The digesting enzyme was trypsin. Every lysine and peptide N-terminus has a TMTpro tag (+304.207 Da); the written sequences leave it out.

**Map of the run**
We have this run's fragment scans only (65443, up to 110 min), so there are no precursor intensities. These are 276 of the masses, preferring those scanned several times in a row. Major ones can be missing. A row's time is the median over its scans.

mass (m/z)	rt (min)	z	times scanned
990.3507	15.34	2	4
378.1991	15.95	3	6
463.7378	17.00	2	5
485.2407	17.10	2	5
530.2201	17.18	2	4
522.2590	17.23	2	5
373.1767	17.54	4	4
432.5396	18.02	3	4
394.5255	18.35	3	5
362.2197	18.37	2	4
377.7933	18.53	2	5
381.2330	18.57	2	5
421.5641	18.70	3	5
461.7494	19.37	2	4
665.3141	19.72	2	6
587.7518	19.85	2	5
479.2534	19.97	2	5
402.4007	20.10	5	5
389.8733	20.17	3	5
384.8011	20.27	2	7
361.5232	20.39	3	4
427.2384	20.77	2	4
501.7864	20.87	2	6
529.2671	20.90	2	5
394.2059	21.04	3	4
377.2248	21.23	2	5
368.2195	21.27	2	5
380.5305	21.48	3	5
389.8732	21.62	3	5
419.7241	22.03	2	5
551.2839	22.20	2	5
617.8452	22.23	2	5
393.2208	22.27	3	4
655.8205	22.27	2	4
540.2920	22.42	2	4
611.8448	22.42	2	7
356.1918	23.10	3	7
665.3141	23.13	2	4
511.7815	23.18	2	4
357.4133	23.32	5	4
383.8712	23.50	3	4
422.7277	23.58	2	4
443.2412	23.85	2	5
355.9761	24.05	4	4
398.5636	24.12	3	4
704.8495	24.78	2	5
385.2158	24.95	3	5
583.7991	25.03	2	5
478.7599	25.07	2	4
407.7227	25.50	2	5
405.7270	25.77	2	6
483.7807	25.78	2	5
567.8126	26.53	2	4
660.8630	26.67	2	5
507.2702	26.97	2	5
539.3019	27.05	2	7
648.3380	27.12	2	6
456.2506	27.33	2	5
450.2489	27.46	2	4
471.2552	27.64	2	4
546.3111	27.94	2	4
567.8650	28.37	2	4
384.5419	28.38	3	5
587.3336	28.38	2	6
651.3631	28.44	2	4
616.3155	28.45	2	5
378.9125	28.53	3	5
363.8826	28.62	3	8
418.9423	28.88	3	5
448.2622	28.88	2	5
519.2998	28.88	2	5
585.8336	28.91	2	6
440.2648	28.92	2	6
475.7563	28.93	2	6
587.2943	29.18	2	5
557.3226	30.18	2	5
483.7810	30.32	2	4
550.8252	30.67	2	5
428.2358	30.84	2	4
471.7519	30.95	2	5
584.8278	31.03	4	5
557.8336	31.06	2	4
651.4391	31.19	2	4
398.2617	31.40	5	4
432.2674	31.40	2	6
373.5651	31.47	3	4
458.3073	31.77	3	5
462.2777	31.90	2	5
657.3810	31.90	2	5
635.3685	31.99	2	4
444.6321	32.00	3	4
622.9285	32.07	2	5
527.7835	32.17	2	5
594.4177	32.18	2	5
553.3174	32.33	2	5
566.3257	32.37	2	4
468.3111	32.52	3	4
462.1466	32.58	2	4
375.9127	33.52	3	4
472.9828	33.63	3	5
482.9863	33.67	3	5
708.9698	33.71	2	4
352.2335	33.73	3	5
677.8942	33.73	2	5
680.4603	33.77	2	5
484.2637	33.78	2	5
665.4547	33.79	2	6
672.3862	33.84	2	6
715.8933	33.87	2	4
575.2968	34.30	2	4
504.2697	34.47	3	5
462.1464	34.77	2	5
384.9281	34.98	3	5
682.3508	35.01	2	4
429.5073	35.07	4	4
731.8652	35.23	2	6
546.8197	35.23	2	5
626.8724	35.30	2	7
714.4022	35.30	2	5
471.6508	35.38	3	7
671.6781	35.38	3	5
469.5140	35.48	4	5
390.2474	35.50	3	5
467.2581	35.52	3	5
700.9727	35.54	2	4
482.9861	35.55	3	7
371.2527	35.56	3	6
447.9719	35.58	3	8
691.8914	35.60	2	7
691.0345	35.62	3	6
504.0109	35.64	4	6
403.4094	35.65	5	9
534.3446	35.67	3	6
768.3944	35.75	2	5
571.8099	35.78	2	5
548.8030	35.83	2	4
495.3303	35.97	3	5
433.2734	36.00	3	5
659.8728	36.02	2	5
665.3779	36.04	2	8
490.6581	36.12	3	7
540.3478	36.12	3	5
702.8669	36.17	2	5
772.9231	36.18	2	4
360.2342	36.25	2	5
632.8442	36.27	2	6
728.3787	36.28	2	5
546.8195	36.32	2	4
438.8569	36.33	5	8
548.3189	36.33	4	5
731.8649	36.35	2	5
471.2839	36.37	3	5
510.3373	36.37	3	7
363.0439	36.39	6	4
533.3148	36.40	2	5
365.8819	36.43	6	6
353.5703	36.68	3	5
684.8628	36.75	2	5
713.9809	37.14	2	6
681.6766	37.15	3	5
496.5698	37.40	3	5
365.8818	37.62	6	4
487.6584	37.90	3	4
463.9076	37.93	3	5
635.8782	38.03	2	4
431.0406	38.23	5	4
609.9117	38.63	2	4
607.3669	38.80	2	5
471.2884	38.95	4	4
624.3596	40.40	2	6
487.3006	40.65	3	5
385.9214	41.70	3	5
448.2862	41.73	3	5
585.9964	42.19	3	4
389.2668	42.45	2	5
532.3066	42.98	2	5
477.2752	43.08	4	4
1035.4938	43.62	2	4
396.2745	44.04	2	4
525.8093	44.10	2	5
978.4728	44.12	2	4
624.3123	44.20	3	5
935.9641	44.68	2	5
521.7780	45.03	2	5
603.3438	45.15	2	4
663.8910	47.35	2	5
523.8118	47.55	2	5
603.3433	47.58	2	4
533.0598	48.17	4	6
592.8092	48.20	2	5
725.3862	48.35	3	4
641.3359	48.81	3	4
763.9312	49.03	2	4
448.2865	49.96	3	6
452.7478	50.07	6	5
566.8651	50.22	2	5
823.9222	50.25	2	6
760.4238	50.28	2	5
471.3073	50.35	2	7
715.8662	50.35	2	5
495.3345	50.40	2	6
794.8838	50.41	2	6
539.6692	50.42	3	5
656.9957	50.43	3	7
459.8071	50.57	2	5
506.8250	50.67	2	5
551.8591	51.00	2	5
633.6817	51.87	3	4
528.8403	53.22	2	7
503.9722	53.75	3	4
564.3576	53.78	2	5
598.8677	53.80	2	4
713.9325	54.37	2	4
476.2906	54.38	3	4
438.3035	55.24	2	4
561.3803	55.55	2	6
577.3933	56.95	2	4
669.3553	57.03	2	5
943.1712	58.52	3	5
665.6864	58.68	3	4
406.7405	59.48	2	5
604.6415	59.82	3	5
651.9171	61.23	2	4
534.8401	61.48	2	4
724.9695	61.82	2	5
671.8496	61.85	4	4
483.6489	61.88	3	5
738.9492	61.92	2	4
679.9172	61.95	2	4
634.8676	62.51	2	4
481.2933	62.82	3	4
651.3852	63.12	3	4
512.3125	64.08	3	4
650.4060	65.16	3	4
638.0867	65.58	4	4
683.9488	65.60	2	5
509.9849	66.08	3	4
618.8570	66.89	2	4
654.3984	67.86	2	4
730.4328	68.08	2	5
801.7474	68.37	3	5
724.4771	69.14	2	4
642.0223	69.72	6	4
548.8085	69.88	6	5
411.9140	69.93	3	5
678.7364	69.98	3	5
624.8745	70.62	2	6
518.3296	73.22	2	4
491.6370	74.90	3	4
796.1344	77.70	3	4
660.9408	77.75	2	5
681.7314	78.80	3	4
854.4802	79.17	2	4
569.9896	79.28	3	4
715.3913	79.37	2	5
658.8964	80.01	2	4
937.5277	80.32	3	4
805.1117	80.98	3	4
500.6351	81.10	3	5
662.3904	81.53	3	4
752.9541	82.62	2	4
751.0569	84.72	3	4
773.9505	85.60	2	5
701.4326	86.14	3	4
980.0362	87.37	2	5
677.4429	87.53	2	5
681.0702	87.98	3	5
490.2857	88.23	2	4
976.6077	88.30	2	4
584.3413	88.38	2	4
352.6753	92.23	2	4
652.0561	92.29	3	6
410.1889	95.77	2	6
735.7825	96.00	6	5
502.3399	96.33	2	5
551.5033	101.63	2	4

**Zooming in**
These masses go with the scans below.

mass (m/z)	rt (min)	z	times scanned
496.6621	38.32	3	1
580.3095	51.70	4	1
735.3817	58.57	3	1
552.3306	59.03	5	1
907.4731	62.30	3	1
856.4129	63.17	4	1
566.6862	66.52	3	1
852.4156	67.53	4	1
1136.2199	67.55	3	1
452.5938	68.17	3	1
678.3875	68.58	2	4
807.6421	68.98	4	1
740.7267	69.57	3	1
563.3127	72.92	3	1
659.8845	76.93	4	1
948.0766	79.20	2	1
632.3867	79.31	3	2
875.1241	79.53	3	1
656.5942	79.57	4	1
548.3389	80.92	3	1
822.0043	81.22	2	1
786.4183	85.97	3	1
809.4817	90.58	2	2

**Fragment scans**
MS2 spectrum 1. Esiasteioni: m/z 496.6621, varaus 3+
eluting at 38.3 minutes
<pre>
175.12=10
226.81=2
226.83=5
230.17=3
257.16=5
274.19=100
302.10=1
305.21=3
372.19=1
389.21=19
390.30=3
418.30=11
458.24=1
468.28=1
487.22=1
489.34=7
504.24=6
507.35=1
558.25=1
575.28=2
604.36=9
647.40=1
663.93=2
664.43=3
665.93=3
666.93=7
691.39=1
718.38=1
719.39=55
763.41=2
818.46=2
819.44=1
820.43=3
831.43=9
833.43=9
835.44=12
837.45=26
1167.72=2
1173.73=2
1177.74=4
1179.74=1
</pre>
Peptide call: none found

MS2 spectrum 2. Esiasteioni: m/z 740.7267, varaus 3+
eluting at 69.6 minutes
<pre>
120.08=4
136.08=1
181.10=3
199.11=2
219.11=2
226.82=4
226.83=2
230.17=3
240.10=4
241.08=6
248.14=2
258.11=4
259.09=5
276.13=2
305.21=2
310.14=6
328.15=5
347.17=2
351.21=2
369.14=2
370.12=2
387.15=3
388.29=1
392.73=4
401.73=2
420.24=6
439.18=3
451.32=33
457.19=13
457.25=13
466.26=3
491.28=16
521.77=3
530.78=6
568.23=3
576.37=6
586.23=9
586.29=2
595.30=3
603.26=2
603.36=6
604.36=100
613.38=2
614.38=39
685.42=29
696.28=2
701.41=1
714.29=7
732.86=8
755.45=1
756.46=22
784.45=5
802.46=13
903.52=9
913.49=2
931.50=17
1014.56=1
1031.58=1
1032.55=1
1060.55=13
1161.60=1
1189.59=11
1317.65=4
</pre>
Peptide call: DALPTEEEQFAAYK (99%)
Explained peaks:
120.08,immonium F
136.08,immonium Y
181.10,internal PT-H2O
199.11,internal PT
219.11,internal FA
240.10,internal EQ-H2O
241.08,internal EE-H2O
248.14,internal QF-CO
258.11,internal EQ
259.09,internal EE
276.13,internal QF
305.21,tag ion
310.14,internal PTE-H2O
328.15,internal PTE
347.17,internal QFA
369.14,internal EEQ-H2O
387.15,internal EEQ
420.24,b1
451.32,y1
457.19,internal PTEE
491.28,b2
576.37,a3
586.23,internal PTEEE
604.36,b3
614.38,y2
685.42,y3
701.41,b4
714.29,internal PTEEEQ
756.46,y4
784.45,b5-H2O
802.46,b5
903.52,y5
913.49,b6-H2O
931.50,b6
1014.56,y6-NH3
1031.58,y6
1032.55,a7
1060.55,b7
1161.60,a8
1189.59,b8
1317.65,b9

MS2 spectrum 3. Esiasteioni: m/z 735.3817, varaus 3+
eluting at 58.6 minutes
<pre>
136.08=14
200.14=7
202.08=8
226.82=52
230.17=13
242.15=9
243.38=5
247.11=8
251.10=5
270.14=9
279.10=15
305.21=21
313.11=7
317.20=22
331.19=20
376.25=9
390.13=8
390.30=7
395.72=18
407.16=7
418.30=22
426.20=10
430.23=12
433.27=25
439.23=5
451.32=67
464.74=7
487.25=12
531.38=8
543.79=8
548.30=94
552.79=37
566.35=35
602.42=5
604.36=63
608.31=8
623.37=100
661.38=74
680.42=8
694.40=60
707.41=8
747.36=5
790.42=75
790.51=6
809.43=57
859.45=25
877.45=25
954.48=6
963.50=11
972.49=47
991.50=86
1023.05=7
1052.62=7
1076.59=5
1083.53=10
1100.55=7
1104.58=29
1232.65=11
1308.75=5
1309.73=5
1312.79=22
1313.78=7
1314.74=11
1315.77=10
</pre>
Peptide call: QDIESNLQYDAGDK (99%)
Explained peaks:
136.08,immonium Y
202.08,internal SN
242.15,internal LQ
251.10,internal YD-CO
279.10,internal YD
305.21,tag ion
407.16,internal QYD
433.27,b1
451.32,y1
548.30,b2
566.35,y2
623.37,y3
661.38,b3
694.40,y4
790.42,b4
809.43,y5
859.45,b5-H2O
877.45,b5
954.48,y6-H2O
963.50,a6
972.49,y6
991.50,b6
1076.59,a7
1083.53,y7-NH3
1100.55,y7
1104.58,b7
1232.65,b8

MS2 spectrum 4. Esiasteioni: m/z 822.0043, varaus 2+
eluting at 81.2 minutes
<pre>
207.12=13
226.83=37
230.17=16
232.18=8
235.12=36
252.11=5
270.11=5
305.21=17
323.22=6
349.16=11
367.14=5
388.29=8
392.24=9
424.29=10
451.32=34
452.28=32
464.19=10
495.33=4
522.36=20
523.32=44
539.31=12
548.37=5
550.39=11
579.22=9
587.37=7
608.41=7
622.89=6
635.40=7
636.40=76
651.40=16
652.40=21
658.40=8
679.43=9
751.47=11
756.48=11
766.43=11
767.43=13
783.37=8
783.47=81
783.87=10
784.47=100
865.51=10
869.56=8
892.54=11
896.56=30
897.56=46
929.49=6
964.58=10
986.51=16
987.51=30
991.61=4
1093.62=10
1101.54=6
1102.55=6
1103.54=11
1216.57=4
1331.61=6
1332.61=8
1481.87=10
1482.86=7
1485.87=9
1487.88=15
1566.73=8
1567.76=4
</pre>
Peptide call: SFLVNVEKV (90%)
Explained peaks:
305.21,tag ion
392.24,b1
539.31,b2
550.39,y2
652.40,b3
679.43,y3
751.47,b4
865.51,b5
892.54,y5
964.58,b6
991.61,y6
1093.62,b7

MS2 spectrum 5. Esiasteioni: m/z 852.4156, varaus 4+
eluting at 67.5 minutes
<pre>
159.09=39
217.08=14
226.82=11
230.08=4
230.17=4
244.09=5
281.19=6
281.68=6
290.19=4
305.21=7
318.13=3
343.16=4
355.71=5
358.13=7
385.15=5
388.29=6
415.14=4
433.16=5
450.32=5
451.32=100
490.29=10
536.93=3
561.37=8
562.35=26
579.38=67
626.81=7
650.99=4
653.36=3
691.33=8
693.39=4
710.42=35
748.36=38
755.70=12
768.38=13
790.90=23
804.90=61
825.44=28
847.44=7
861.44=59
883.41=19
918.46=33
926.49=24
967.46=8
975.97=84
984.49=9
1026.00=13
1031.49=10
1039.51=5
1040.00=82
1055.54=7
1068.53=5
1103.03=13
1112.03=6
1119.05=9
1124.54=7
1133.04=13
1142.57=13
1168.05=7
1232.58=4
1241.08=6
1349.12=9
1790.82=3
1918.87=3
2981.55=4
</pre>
Peptide call: GQYDDVNRENLLNDQWSETDMQK (99%)
Explained peaks:
159.09,immonium W
217.08,internal SE
230.08,internal ND
244.09,internal EN
281.68,y2-NH3++
290.19,y2++
305.21,tag ion
318.13,internal SET
343.16,internal LND
355.71,y3++
358.13,internal NDQ
433.16,internal SETD
451.32,y1
490.29,b2
561.37,y2-H2O
562.35,y2-NH3
579.38,y2
626.81,b8++
653.36,b3
691.33,b9++
693.39,y3-NH3
710.42,y3
748.36,b10++
768.38,b4
804.90,b11++
825.44,y4
861.44,b12++
883.41,b5
918.46,b13++
926.49,y5
967.46,b14-NH3++
975.97,b14++
1031.49,b15-NH3++
1040.00,b15++
1055.54,y6
1133.04,b16++
1142.57,y7
1168.05,b17-NH3++
1241.08,b18++
1349.12,b20++

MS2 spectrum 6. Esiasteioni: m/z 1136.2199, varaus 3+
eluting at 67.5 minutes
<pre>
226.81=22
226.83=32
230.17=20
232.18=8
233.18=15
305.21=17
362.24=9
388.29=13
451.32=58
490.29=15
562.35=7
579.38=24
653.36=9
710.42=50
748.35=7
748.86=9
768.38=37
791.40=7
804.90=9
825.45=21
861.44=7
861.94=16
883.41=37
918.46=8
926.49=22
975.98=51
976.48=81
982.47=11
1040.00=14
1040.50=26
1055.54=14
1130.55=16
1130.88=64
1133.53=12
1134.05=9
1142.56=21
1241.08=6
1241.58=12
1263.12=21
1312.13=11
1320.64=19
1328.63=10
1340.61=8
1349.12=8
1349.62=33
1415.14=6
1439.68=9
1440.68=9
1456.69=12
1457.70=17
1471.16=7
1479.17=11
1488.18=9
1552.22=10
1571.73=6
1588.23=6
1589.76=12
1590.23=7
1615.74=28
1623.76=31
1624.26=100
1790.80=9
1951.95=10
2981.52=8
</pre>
Same neutral mass as scan 5, at another charge and at about the same time. Shared peaks include that scan's b20++, y1, y2, y3, y4, y5, y6 and y7.
Peptide call: GQYDDVNRENLLNDQWSETDMQK (99%)
Explained peaks:
305.21,tag ion
362.24,b1
451.32,y1
490.29,b2
562.35,y2-NH3
579.38,y2
653.36,b3
710.42,y3
748.35,b10++
748.86,b10++ 13C
768.38,b4
804.90,b11++
825.45,y4
861.44,b12++
883.41,b5
918.46,b13++
926.49,y5
975.98,b14++
976.48,b14++ 13C
982.47,b6
1040.00,b15++
1040.50,b15++ 13C
1055.54,y6
1130.55,precursor-NH3+++
1130.88,precursor-NH3+++ 13C
1142.56,y7
1241.08,b18++
1241.58,b18++ 13C
1328.63,y8
1340.61,b20-NH3++
1349.12,b20++
1439.68,y9-NH3
1440.68,y9-NH3 13C
1456.69,y9
1457.70,y9 13C
1571.73,y10

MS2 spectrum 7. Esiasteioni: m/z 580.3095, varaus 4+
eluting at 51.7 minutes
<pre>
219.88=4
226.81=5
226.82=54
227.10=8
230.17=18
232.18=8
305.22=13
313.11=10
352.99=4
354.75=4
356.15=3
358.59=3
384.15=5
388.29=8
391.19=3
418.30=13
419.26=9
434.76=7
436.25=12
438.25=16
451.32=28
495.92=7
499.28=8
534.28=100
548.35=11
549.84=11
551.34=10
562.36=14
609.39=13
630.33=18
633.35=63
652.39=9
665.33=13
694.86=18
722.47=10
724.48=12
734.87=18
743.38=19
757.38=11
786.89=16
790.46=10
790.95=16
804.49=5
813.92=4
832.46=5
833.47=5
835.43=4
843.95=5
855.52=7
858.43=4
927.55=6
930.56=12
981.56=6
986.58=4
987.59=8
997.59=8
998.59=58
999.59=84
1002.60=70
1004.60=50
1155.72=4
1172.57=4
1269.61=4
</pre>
Peptide call: NDVISPEFDENGRPLRR (99%)
Explained peaks:
305.22,tag ion
419.26,b1
434.76,y7++
495.92,y12+++
499.28,y8++
534.28,b2
630.33,y10++
633.35,b3
694.86,y11++
734.87,y12-NH3++
743.38,y12++
786.89,y13++
833.47,b5

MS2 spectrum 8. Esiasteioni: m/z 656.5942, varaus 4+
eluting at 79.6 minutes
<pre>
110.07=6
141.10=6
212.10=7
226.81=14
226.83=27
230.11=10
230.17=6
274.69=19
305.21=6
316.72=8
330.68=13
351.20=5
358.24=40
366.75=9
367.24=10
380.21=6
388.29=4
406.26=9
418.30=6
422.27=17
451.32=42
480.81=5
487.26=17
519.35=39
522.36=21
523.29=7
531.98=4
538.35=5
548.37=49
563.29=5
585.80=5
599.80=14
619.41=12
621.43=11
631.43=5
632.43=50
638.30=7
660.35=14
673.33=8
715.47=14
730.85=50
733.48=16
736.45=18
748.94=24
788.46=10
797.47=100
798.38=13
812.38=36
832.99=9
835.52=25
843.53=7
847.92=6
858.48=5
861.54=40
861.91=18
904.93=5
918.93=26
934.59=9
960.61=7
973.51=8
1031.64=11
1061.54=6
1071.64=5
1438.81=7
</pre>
Peptide call: YAFNFNHFDYVNPAAPK (99%)
Explained peaks:
110.07,immonium H
274.69,y2++
305.21,tag ion
451.32,y1
548.37,y2
599.80,b7++
619.41,y3
673.33,b8++
730.85,b9++
812.38,b10++
861.91,b11++
918.93,b12++
1061.54,b6
Further peaks fit a co-eluting peptide: TLLTQVAPPGVTAHVVDVAK/4 at m/z 656.90, with b2 519.35, y2 522.36, y3 621.43, b3 632.43, b4 733.48, y4 736.45, y5 835.52, b5 861.54, y6 934.59, b6 960.61, b7 1031.64, y7 1071.64

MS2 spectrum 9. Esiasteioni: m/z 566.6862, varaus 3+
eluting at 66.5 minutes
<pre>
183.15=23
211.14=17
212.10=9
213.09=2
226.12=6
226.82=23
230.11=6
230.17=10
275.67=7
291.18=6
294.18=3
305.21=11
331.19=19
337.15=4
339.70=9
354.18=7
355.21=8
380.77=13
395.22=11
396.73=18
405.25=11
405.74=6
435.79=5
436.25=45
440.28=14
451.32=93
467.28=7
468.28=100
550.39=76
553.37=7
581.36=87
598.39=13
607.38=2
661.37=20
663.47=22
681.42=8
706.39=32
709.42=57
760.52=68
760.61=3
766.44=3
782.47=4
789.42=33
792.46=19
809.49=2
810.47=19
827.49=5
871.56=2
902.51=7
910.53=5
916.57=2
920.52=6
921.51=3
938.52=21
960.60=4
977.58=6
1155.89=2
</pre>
Peptide call: YLQTQPLVK (99%)
Explained peaks:
183.15,internal PL-CO
211.14,internal PL
212.10,internal QT-H2O
226.12,internal QP
230.11,internal QT
305.21,tag ion
380.77,y4++
440.28,a1
451.32,y1
468.28,b1
550.39,y2
553.37,a2
581.36,b2
663.47,y3
681.42,a3
709.42,b3
760.52,y4
782.47,a4
792.46,b4-H2O
810.47,b4
871.56,y5-NH3
910.53,a5
920.52,b5-H2O
921.51,b5-NH3
938.52,b5

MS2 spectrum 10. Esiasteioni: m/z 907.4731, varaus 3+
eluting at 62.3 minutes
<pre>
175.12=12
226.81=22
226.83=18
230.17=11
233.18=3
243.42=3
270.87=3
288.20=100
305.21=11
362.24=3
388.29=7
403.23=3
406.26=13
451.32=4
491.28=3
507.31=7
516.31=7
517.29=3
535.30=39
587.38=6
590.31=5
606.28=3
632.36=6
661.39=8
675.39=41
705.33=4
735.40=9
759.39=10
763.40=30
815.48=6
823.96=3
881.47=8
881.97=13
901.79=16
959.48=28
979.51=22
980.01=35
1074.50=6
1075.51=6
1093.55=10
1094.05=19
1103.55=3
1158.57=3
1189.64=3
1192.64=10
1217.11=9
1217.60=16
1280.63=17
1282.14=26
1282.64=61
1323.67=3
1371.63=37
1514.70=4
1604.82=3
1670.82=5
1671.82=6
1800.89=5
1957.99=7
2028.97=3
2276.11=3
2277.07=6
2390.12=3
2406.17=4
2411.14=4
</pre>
Peptide call: TQ(+0.98)PMPGKPAEDAENELDIR (99%)
Explained peaks:
175.12,y1
288.20,y2
305.21,tag ion
403.23,y3
406.26,b1
507.31,a2
516.31,y4
517.29,b2-H2O
535.30,b2
587.38,internal PGK
632.36,b3
675.39,b7++
735.40,a4
763.40,b4
815.48,internal PMPGK
823.96,b10++
881.47,b11++
881.97,b11++ 13C
901.79,precursor-NH3+++
959.48,y8
979.51,y15++
980.01,y15++ 13C
1074.50,y9
1075.51,y9 13C
1093.55,y17++
1094.05,y17++ 13C
1217.11,b17++
1217.60,b17++ 13C
1371.63,y12

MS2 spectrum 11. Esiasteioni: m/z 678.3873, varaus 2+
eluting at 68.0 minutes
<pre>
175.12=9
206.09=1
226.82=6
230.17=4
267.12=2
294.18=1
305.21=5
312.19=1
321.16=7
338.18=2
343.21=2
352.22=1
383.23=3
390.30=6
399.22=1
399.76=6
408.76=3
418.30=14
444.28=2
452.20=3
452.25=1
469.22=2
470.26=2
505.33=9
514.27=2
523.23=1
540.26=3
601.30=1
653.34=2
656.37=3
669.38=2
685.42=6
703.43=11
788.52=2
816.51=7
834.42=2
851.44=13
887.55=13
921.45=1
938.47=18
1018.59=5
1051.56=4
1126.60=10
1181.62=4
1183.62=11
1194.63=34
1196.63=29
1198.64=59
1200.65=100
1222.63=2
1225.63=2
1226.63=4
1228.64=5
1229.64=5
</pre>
Peptide call: LSPTLAMYR (99%)
Explained peaks:
175.12,y1
294.18,internal PTL-H2O
305.21,tag ion
312.19,internal PTL
321.16,y2-NH3
338.18,y2
383.23,internal PTLA
390.30,a1
399.22,internal SPTL
418.30,b1
452.20,y3-NH3
469.22,y3
505.33,b2
514.27,internal PTLAM
523.23,y4-NH3
540.26,y4
653.34,y5
669.38,precursor-H2O++
685.42,b4-H2O
703.43,b4
788.52,a5
816.51,b5
834.42,y7-NH3
851.44,y7
887.55,b6
921.45,y8-NH3
938.47,y8
1018.59,b7

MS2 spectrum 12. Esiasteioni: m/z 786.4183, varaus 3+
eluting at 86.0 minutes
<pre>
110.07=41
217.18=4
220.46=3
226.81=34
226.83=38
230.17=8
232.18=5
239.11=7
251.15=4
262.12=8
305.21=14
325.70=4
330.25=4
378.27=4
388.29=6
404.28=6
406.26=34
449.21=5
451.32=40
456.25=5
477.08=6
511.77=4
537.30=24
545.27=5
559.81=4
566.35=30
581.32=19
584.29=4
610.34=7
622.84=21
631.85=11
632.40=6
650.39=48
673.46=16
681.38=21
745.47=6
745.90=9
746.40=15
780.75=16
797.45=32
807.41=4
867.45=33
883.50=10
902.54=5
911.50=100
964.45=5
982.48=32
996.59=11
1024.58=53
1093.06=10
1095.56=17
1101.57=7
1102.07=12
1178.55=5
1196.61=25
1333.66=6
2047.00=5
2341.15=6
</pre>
Peptide call: TMLFNIHTLDWDDK (99%)
Explained peaks:
110.07,immonium H
239.11,internal HT
251.15,internal IH
262.12,internal FN
305.21,tag ion
378.27,a1
406.26,b1
451.32,y1
537.30,b2
566.35,y2
581.32,b7++
622.84,b8-H2O++
631.85,b8++
650.39,b3
681.38,y3
745.90,b10++
746.40,b10++ 13C
797.45,b4
867.45,y4
883.50,a5
911.50,b5
982.48,y5
996.59,a6
1024.58,b6
1095.56,y6
1196.61,y7
1333.66,y8

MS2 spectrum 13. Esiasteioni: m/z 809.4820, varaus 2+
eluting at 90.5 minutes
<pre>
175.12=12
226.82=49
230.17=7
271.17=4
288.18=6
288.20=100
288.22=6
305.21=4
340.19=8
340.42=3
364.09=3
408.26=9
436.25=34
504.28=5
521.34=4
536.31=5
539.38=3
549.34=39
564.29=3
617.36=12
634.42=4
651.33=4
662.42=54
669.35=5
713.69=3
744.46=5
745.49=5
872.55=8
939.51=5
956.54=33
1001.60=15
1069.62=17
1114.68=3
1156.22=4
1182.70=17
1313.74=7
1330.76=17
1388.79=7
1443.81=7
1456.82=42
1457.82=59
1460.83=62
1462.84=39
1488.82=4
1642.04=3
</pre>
Peptide call: MILPLEITDLR (99%)
Explained peaks:
175.12,y1
271.17,y2-NH3
288.20,y2
305.21,tag ion
340.19,internal PLE
408.26,a1
436.25,b1
504.28,y4
521.34,a2
549.34,b2
617.36,y5
634.42,a3
662.42,b3
669.35,internal PLEITD
872.55,b5
939.51,y8-NH3
956.54,y8
1001.60,b6
1069.62,y9
1114.68,b7
1182.70,y10
1330.76,b9

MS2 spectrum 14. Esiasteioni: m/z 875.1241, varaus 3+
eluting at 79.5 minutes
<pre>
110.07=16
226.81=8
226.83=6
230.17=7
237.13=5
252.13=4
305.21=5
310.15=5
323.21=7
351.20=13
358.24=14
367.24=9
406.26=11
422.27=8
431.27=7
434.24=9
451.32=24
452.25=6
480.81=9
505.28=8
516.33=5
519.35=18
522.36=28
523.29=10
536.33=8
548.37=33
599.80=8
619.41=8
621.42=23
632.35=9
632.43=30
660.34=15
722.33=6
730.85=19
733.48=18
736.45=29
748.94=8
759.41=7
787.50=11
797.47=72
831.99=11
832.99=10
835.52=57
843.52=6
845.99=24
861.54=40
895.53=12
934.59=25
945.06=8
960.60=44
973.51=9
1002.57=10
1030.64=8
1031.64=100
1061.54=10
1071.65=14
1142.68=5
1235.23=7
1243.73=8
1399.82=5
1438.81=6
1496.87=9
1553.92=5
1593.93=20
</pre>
Same neutral mass as scan 8, at another charge and at about the same time. Shared peaks include that scan's b6, b7++, b9++, y1, y2 and y3.
Peptide call: YAFNFNHFDYVNPAAPK (90%)
Explained peaks:
110.07,immonium H
305.21,tag ion
451.32,y1
548.37,y2
599.80,b7++
619.41,y3
730.85,b9++
787.50,y5
1061.54,b6
Further peaks fit a co-eluting peptide: TLLTQVAPPGVTAHVVDVAK/3 at m/z 875.52, with b2 519.35, y2 522.36, y3 621.42, b3 632.43, b4 733.48, y4 736.45, y5 835.52, b5 861.54, y6 934.59, b6 960.60, b7 1031.64, y7 1071.65, y8 1142.68, y9 1243.73, y11 1399.82, y12 1496.87, b13 1553.92, y13 1593.93

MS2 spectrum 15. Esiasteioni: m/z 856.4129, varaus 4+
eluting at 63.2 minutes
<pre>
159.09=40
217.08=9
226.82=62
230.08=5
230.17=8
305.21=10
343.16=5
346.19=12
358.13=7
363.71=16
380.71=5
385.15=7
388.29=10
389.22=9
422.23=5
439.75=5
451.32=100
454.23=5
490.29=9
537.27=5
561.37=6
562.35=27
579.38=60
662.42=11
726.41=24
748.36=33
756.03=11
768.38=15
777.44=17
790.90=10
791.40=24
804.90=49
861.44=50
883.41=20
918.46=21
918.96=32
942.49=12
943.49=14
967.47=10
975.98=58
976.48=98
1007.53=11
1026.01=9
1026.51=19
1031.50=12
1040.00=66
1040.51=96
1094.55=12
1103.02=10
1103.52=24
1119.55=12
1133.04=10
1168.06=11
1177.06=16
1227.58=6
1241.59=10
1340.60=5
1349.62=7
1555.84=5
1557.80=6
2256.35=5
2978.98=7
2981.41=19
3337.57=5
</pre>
Compared with scan 6, this peptide measures about 15.98 Da heavier. Shared peaks include scan 6's b10++, b11++, b12++, b13++, b14++, b15++, y1 and y2. Shifted by that mass: scan 6's y3 to 726.41, y5 to 942.49.
Peptide call: GQYDDVNRENLLNDQWSETDM(+15.99)QK (99%)
Explained peaks:
159.09,immonium W
217.08,internal SE
230.08,internal ND
305.21,tag ion
343.16,internal LND
358.13,internal NDQ
363.71,y3++
451.32,y1
490.29,b2
561.37,y2-H2O
562.35,y2-NH3
579.38,y2
662.42,y3-CH4SO
726.41,y3
748.36,b10++
768.38,b4
777.44,y4-CH4SO
804.90,b11++
861.44,b12++
883.41,b5
918.46,b13++
918.96,b13++ 13C
942.49,y5
943.49,y5 13C
967.47,b14-NH3++
975.98,b14++
976.48,b14++ 13C
1007.53,y6-CH4SO
1031.50,b15-NH3++
1040.00,b15++
1040.51,b15++ 13C
1133.04,b16++
1340.60,b20-NH3++

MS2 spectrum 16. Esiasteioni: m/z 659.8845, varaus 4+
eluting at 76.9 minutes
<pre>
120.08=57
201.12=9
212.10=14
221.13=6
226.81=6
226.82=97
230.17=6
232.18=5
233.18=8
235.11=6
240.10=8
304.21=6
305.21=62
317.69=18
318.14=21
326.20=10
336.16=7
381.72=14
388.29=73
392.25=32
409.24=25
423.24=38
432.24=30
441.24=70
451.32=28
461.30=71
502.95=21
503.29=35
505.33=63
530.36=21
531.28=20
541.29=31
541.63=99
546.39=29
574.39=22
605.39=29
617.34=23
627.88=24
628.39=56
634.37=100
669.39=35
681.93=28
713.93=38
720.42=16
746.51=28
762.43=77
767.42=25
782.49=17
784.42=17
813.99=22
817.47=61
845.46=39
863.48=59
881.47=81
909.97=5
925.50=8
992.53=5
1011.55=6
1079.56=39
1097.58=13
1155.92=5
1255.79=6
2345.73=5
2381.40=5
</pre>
Peptide call: SIEQTFSIIKPN(+0.98)AM(+15.99)K (99%)
Explained peaks:
120.08,immonium F
305.21,tag ion
318.14,internal TFS-H2O
336.16,internal TFS
392.25,b1
409.24,y5-CH4SO++
441.24,y5++
451.32,y1
505.33,b2
605.39,y3-CH4SO
634.37,b3
669.39,y3
681.93,y7-CH4SO++
713.93,y7++
720.42,y4-CH4SO
746.51,internal SIIK
762.43,b4
784.42,y4
813.99,y9++
817.47,y5-CH4SO
845.46,b5-H2O
863.48,b5
881.47,y5
992.53,b6-H2O
1079.56,b7-H2O
1097.58,b7

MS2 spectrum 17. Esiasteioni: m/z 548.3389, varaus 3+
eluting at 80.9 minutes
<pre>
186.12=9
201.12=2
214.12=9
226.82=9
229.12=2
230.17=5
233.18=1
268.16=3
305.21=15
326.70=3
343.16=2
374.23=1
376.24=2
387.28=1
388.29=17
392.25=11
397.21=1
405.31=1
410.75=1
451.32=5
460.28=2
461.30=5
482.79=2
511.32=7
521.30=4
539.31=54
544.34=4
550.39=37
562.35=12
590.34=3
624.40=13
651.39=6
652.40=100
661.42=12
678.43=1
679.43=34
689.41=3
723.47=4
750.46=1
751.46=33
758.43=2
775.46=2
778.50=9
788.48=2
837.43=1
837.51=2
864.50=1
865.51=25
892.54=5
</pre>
Same neutral mass as scan 4, in a different charge state and at about the same time. Shared peaks include that scan's b1, b2, b3, b4, b5, y2, y3 and y5.
Peptide call: SFLVNVEKV (99%)
Explained peaks:
186.12,internal VN-CO
201.12,internal VE-CO
214.12,internal VN
229.12,internal VE
305.21,tag ion
343.16,internal NVE
392.25,b1
511.32,a2
521.30,b2-H2O
539.31,b2
544.34,y7-NH3++
550.39,y2
562.35,internal EK
624.40,a3
652.40,b3
661.42,y3-H2O
679.43,y3
723.47,a4
751.46,b4
775.46,internal NVEK
778.50,y4
837.51,a5
865.51,b5
892.54,y5

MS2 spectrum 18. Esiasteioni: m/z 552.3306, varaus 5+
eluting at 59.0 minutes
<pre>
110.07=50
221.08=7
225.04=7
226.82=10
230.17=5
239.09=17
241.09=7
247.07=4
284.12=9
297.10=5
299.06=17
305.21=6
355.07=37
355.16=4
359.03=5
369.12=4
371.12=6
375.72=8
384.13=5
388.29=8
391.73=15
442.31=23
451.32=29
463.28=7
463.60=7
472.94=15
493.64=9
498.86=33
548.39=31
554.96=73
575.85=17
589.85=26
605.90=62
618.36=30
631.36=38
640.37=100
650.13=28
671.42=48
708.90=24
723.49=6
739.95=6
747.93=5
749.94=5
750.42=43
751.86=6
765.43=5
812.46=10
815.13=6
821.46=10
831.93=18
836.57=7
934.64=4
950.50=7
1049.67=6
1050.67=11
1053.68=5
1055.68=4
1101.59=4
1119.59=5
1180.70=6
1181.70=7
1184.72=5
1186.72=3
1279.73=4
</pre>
Peptide call: GTYRPVTVTHMDVLKK (99%)
Explained peaks:
110.07,immonium H
247.07,internal MD
305.21,tag ion
384.13,internal HMD
391.73,b4++
442.31,y2++
451.32,y1
463.28,b2
472.94,b10+++
493.64,y7+++
498.86,y3++
548.39,y4++
554.96,b12+++
589.85,b8++
605.90,y5++
631.36,b9-H2O++
640.37,b9++
671.42,y6++
708.90,b10++
739.95,y7++
765.43,b4-NH3
831.93,b12++
1279.73,b9

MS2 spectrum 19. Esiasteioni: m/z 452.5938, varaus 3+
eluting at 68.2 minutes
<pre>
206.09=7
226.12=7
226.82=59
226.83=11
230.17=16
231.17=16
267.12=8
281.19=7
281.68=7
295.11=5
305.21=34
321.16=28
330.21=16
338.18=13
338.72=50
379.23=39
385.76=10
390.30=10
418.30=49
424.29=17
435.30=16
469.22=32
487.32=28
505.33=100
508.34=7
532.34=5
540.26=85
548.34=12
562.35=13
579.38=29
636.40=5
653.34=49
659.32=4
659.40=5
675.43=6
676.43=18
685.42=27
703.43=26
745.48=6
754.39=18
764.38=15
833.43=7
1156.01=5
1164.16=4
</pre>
The same neutral mass as scan 11, in a different charge state and at about the same time. Shared peaks include that scan's b1, b2, b4, y2, y3, y4 and y5.
Peptide call: LSPTLAMYR (99%)
Explained peaks:
267.12,internal MY-CO
295.11,internal MY
305.21,tag ion
321.16,y2-NH3
338.18,y2
390.30,a1
418.30,b1
469.22,y3
487.32,b2-H2O
505.33,b2
540.26,y4
653.34,y5
675.43,a4
685.42,b4-H2O
703.43,b4
754.39,y6
833.43,y7-H2O

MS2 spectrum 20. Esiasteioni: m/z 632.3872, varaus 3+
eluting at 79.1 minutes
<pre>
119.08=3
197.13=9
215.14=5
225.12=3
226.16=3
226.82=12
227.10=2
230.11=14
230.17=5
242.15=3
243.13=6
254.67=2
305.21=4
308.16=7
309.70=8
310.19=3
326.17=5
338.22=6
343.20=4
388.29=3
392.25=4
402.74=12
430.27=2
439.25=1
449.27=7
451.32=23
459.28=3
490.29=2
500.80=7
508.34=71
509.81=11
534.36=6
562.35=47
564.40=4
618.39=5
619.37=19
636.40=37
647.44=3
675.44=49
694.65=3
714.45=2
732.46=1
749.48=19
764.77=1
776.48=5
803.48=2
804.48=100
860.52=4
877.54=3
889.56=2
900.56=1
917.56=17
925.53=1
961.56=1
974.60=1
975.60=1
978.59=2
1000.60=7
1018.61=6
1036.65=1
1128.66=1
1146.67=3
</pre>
Peptide call: SGLLEITQLQGK (99%)
Explained peaks:
197.13,internal IT-H2O
215.14,internal IT
225.12,internal LE-H2O
226.16,y1++
230.11,internal TQ
242.15,internal QL
243.13,internal LE
254.67,y2++
305.21,tag ion
310.19,y3-NH3++
343.20,internal ITQ
392.25,b1
449.27,b2
451.32,y1
508.34,y2
534.36,a3
562.35,b3
618.39,y3-H2O
619.37,y3-NH3
636.40,y3
647.44,a4
675.44,b4
732.46,y4-NH3
749.48,y4
776.48,a5
804.48,b5
860.52,y5-NH3
877.54,y5
889.56,a6
917.56,b6
961.56,y6-NH3
978.59,y6
1000.60,b7-H2O
1018.61,b7
1128.66,b8-H2O
1146.67,b8

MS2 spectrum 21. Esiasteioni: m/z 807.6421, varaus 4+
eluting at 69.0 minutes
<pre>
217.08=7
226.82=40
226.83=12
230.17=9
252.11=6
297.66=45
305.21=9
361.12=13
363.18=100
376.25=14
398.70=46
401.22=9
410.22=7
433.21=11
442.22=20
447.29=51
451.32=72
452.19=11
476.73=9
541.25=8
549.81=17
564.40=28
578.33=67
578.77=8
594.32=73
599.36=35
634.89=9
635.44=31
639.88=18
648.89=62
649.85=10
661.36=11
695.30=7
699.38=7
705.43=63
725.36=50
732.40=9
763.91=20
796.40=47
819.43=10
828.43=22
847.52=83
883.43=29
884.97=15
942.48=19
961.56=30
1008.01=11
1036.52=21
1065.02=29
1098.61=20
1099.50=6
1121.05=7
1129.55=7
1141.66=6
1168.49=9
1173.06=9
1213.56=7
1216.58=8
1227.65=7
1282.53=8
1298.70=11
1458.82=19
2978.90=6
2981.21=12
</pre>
Peptide call: AAM(+15.99)MASSEGGMDIEEVAEHNPDAIK (80%); alternatively AAMM(+15.99)ASSEGGMDIEEVAEHNPDAIK (20%)
Explained peaks for the first candidate:
217.08,internal SE
252.11,internal HN
305.21,tag ion
361.12,internal GGMD
376.25,b1
447.29,b2
451.32,y1
452.19,internal AEHN
549.81,y7++
564.40,y2
594.32,b3
635.44,y3
649.85,y9++
661.36,b4-CH4SO
699.38,y10++
725.36,b4
732.40,b5-CH4SO
763.91,y11++
796.40,b5
819.43,y12-H2O++
828.43,y12++
847.52,y5
883.43,b6
884.97,y13++
942.48,y14++
961.56,y6
1008.01,y15++
1036.52,y16++
1065.02,y17++
1098.61,y7
1099.50,b8
1129.55,y18++
1173.06,y19++
1213.56,b10
1216.58,y20++
1227.65,y8
1298.70,y9

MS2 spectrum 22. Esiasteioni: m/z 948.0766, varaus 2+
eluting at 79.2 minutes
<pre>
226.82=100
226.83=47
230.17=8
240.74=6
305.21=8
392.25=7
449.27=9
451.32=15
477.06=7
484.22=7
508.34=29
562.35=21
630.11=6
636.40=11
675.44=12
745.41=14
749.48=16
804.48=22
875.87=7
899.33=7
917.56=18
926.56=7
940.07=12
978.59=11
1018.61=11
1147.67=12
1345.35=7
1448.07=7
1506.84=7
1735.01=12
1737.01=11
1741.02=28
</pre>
The same neutral mass as scan 20, at another charge and at about the same time. Recurring here: that scan's b5, b6, b7, y1, y2, y3, y4 and y6.
Peptide call: SGLLEITQLQGK (99%)
Explained peaks:
305.21,tag ion
392.25,b1
449.27,b2
451.32,y1
508.34,y2
562.35,b3
636.40,y3
675.44,b4
749.48,y4
804.48,b5
917.56,b6
978.59,y6
1018.61,b7

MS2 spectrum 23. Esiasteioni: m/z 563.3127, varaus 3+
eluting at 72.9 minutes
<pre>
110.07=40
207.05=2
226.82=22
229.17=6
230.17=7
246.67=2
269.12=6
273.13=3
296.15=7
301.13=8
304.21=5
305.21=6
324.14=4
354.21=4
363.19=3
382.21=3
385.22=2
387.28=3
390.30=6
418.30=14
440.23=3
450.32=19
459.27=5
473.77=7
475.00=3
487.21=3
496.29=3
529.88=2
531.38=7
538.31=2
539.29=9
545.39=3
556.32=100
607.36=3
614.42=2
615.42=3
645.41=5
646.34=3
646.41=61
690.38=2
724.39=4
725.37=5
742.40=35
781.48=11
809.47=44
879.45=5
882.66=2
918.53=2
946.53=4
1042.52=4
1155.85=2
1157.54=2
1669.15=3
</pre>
Peptide call: LIDYHWPGNIR (99%)
Explained peaks:
110.07,immonium H
269.12,internal PGN
273.13,internal YH-CO
296.15,internal HW-CO
301.13,internal YH
305.21,tag ion
324.14,internal HW
363.19,y6-NH3++
382.21,internal PGNI
385.22,y3-NH3
390.30,a1
418.30,b1
440.23,y7++
459.27,y4
473.77,b5++
487.21,internal YHW
531.38,b2
539.29,y5-NH3
556.32,y5
646.41,b3
725.37,y6-NH3
742.40,y6
781.48,a4
809.47,b4
879.45,y7
918.53,a5
946.53,b5
1042.52,y8
1157.54,y9

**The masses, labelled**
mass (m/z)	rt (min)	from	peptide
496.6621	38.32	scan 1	no label
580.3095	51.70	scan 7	NDVISPEFDENGRPLRR
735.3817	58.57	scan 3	QDIESNLQYDAGDK
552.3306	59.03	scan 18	GTYRPVTVTHMDVLKK
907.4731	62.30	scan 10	TQ(+0.98)PMPGKPAEDAENELDIR
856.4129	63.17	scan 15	GQYDDVNRENLLNDQWSETDM(+15.99)QK
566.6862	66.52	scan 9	YLQTQPLVK
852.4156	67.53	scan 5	GQYDDVNRENLLNDQWSETDMQK
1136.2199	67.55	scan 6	GQYDDVNRENLLNDQWSETDMQK
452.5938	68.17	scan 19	LSPTLAMYR
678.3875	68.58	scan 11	LSPTLAMYR
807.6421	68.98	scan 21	AAM(+15.99)MASSEGGMDIEEVAEHNPDAIK (site uncertain)
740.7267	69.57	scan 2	DALPTEEEQFAAYK
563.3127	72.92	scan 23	LIDYHWPGNIR
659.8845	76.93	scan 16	SIEQTFSIIKPN(+0.98)AM(+15.99)K
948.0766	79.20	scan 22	SGLLEITQLQGK
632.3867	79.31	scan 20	SGLLEITQLQGK
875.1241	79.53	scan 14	YAFNFNHFDYVNPAAPK
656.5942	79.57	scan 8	YAFNFNHFDYVNPAAPK
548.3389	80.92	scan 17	SFLVNVEKV
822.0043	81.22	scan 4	SFLVNVEKV
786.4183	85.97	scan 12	TMLFNIHTLDWDDK
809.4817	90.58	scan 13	MILPLEITDLR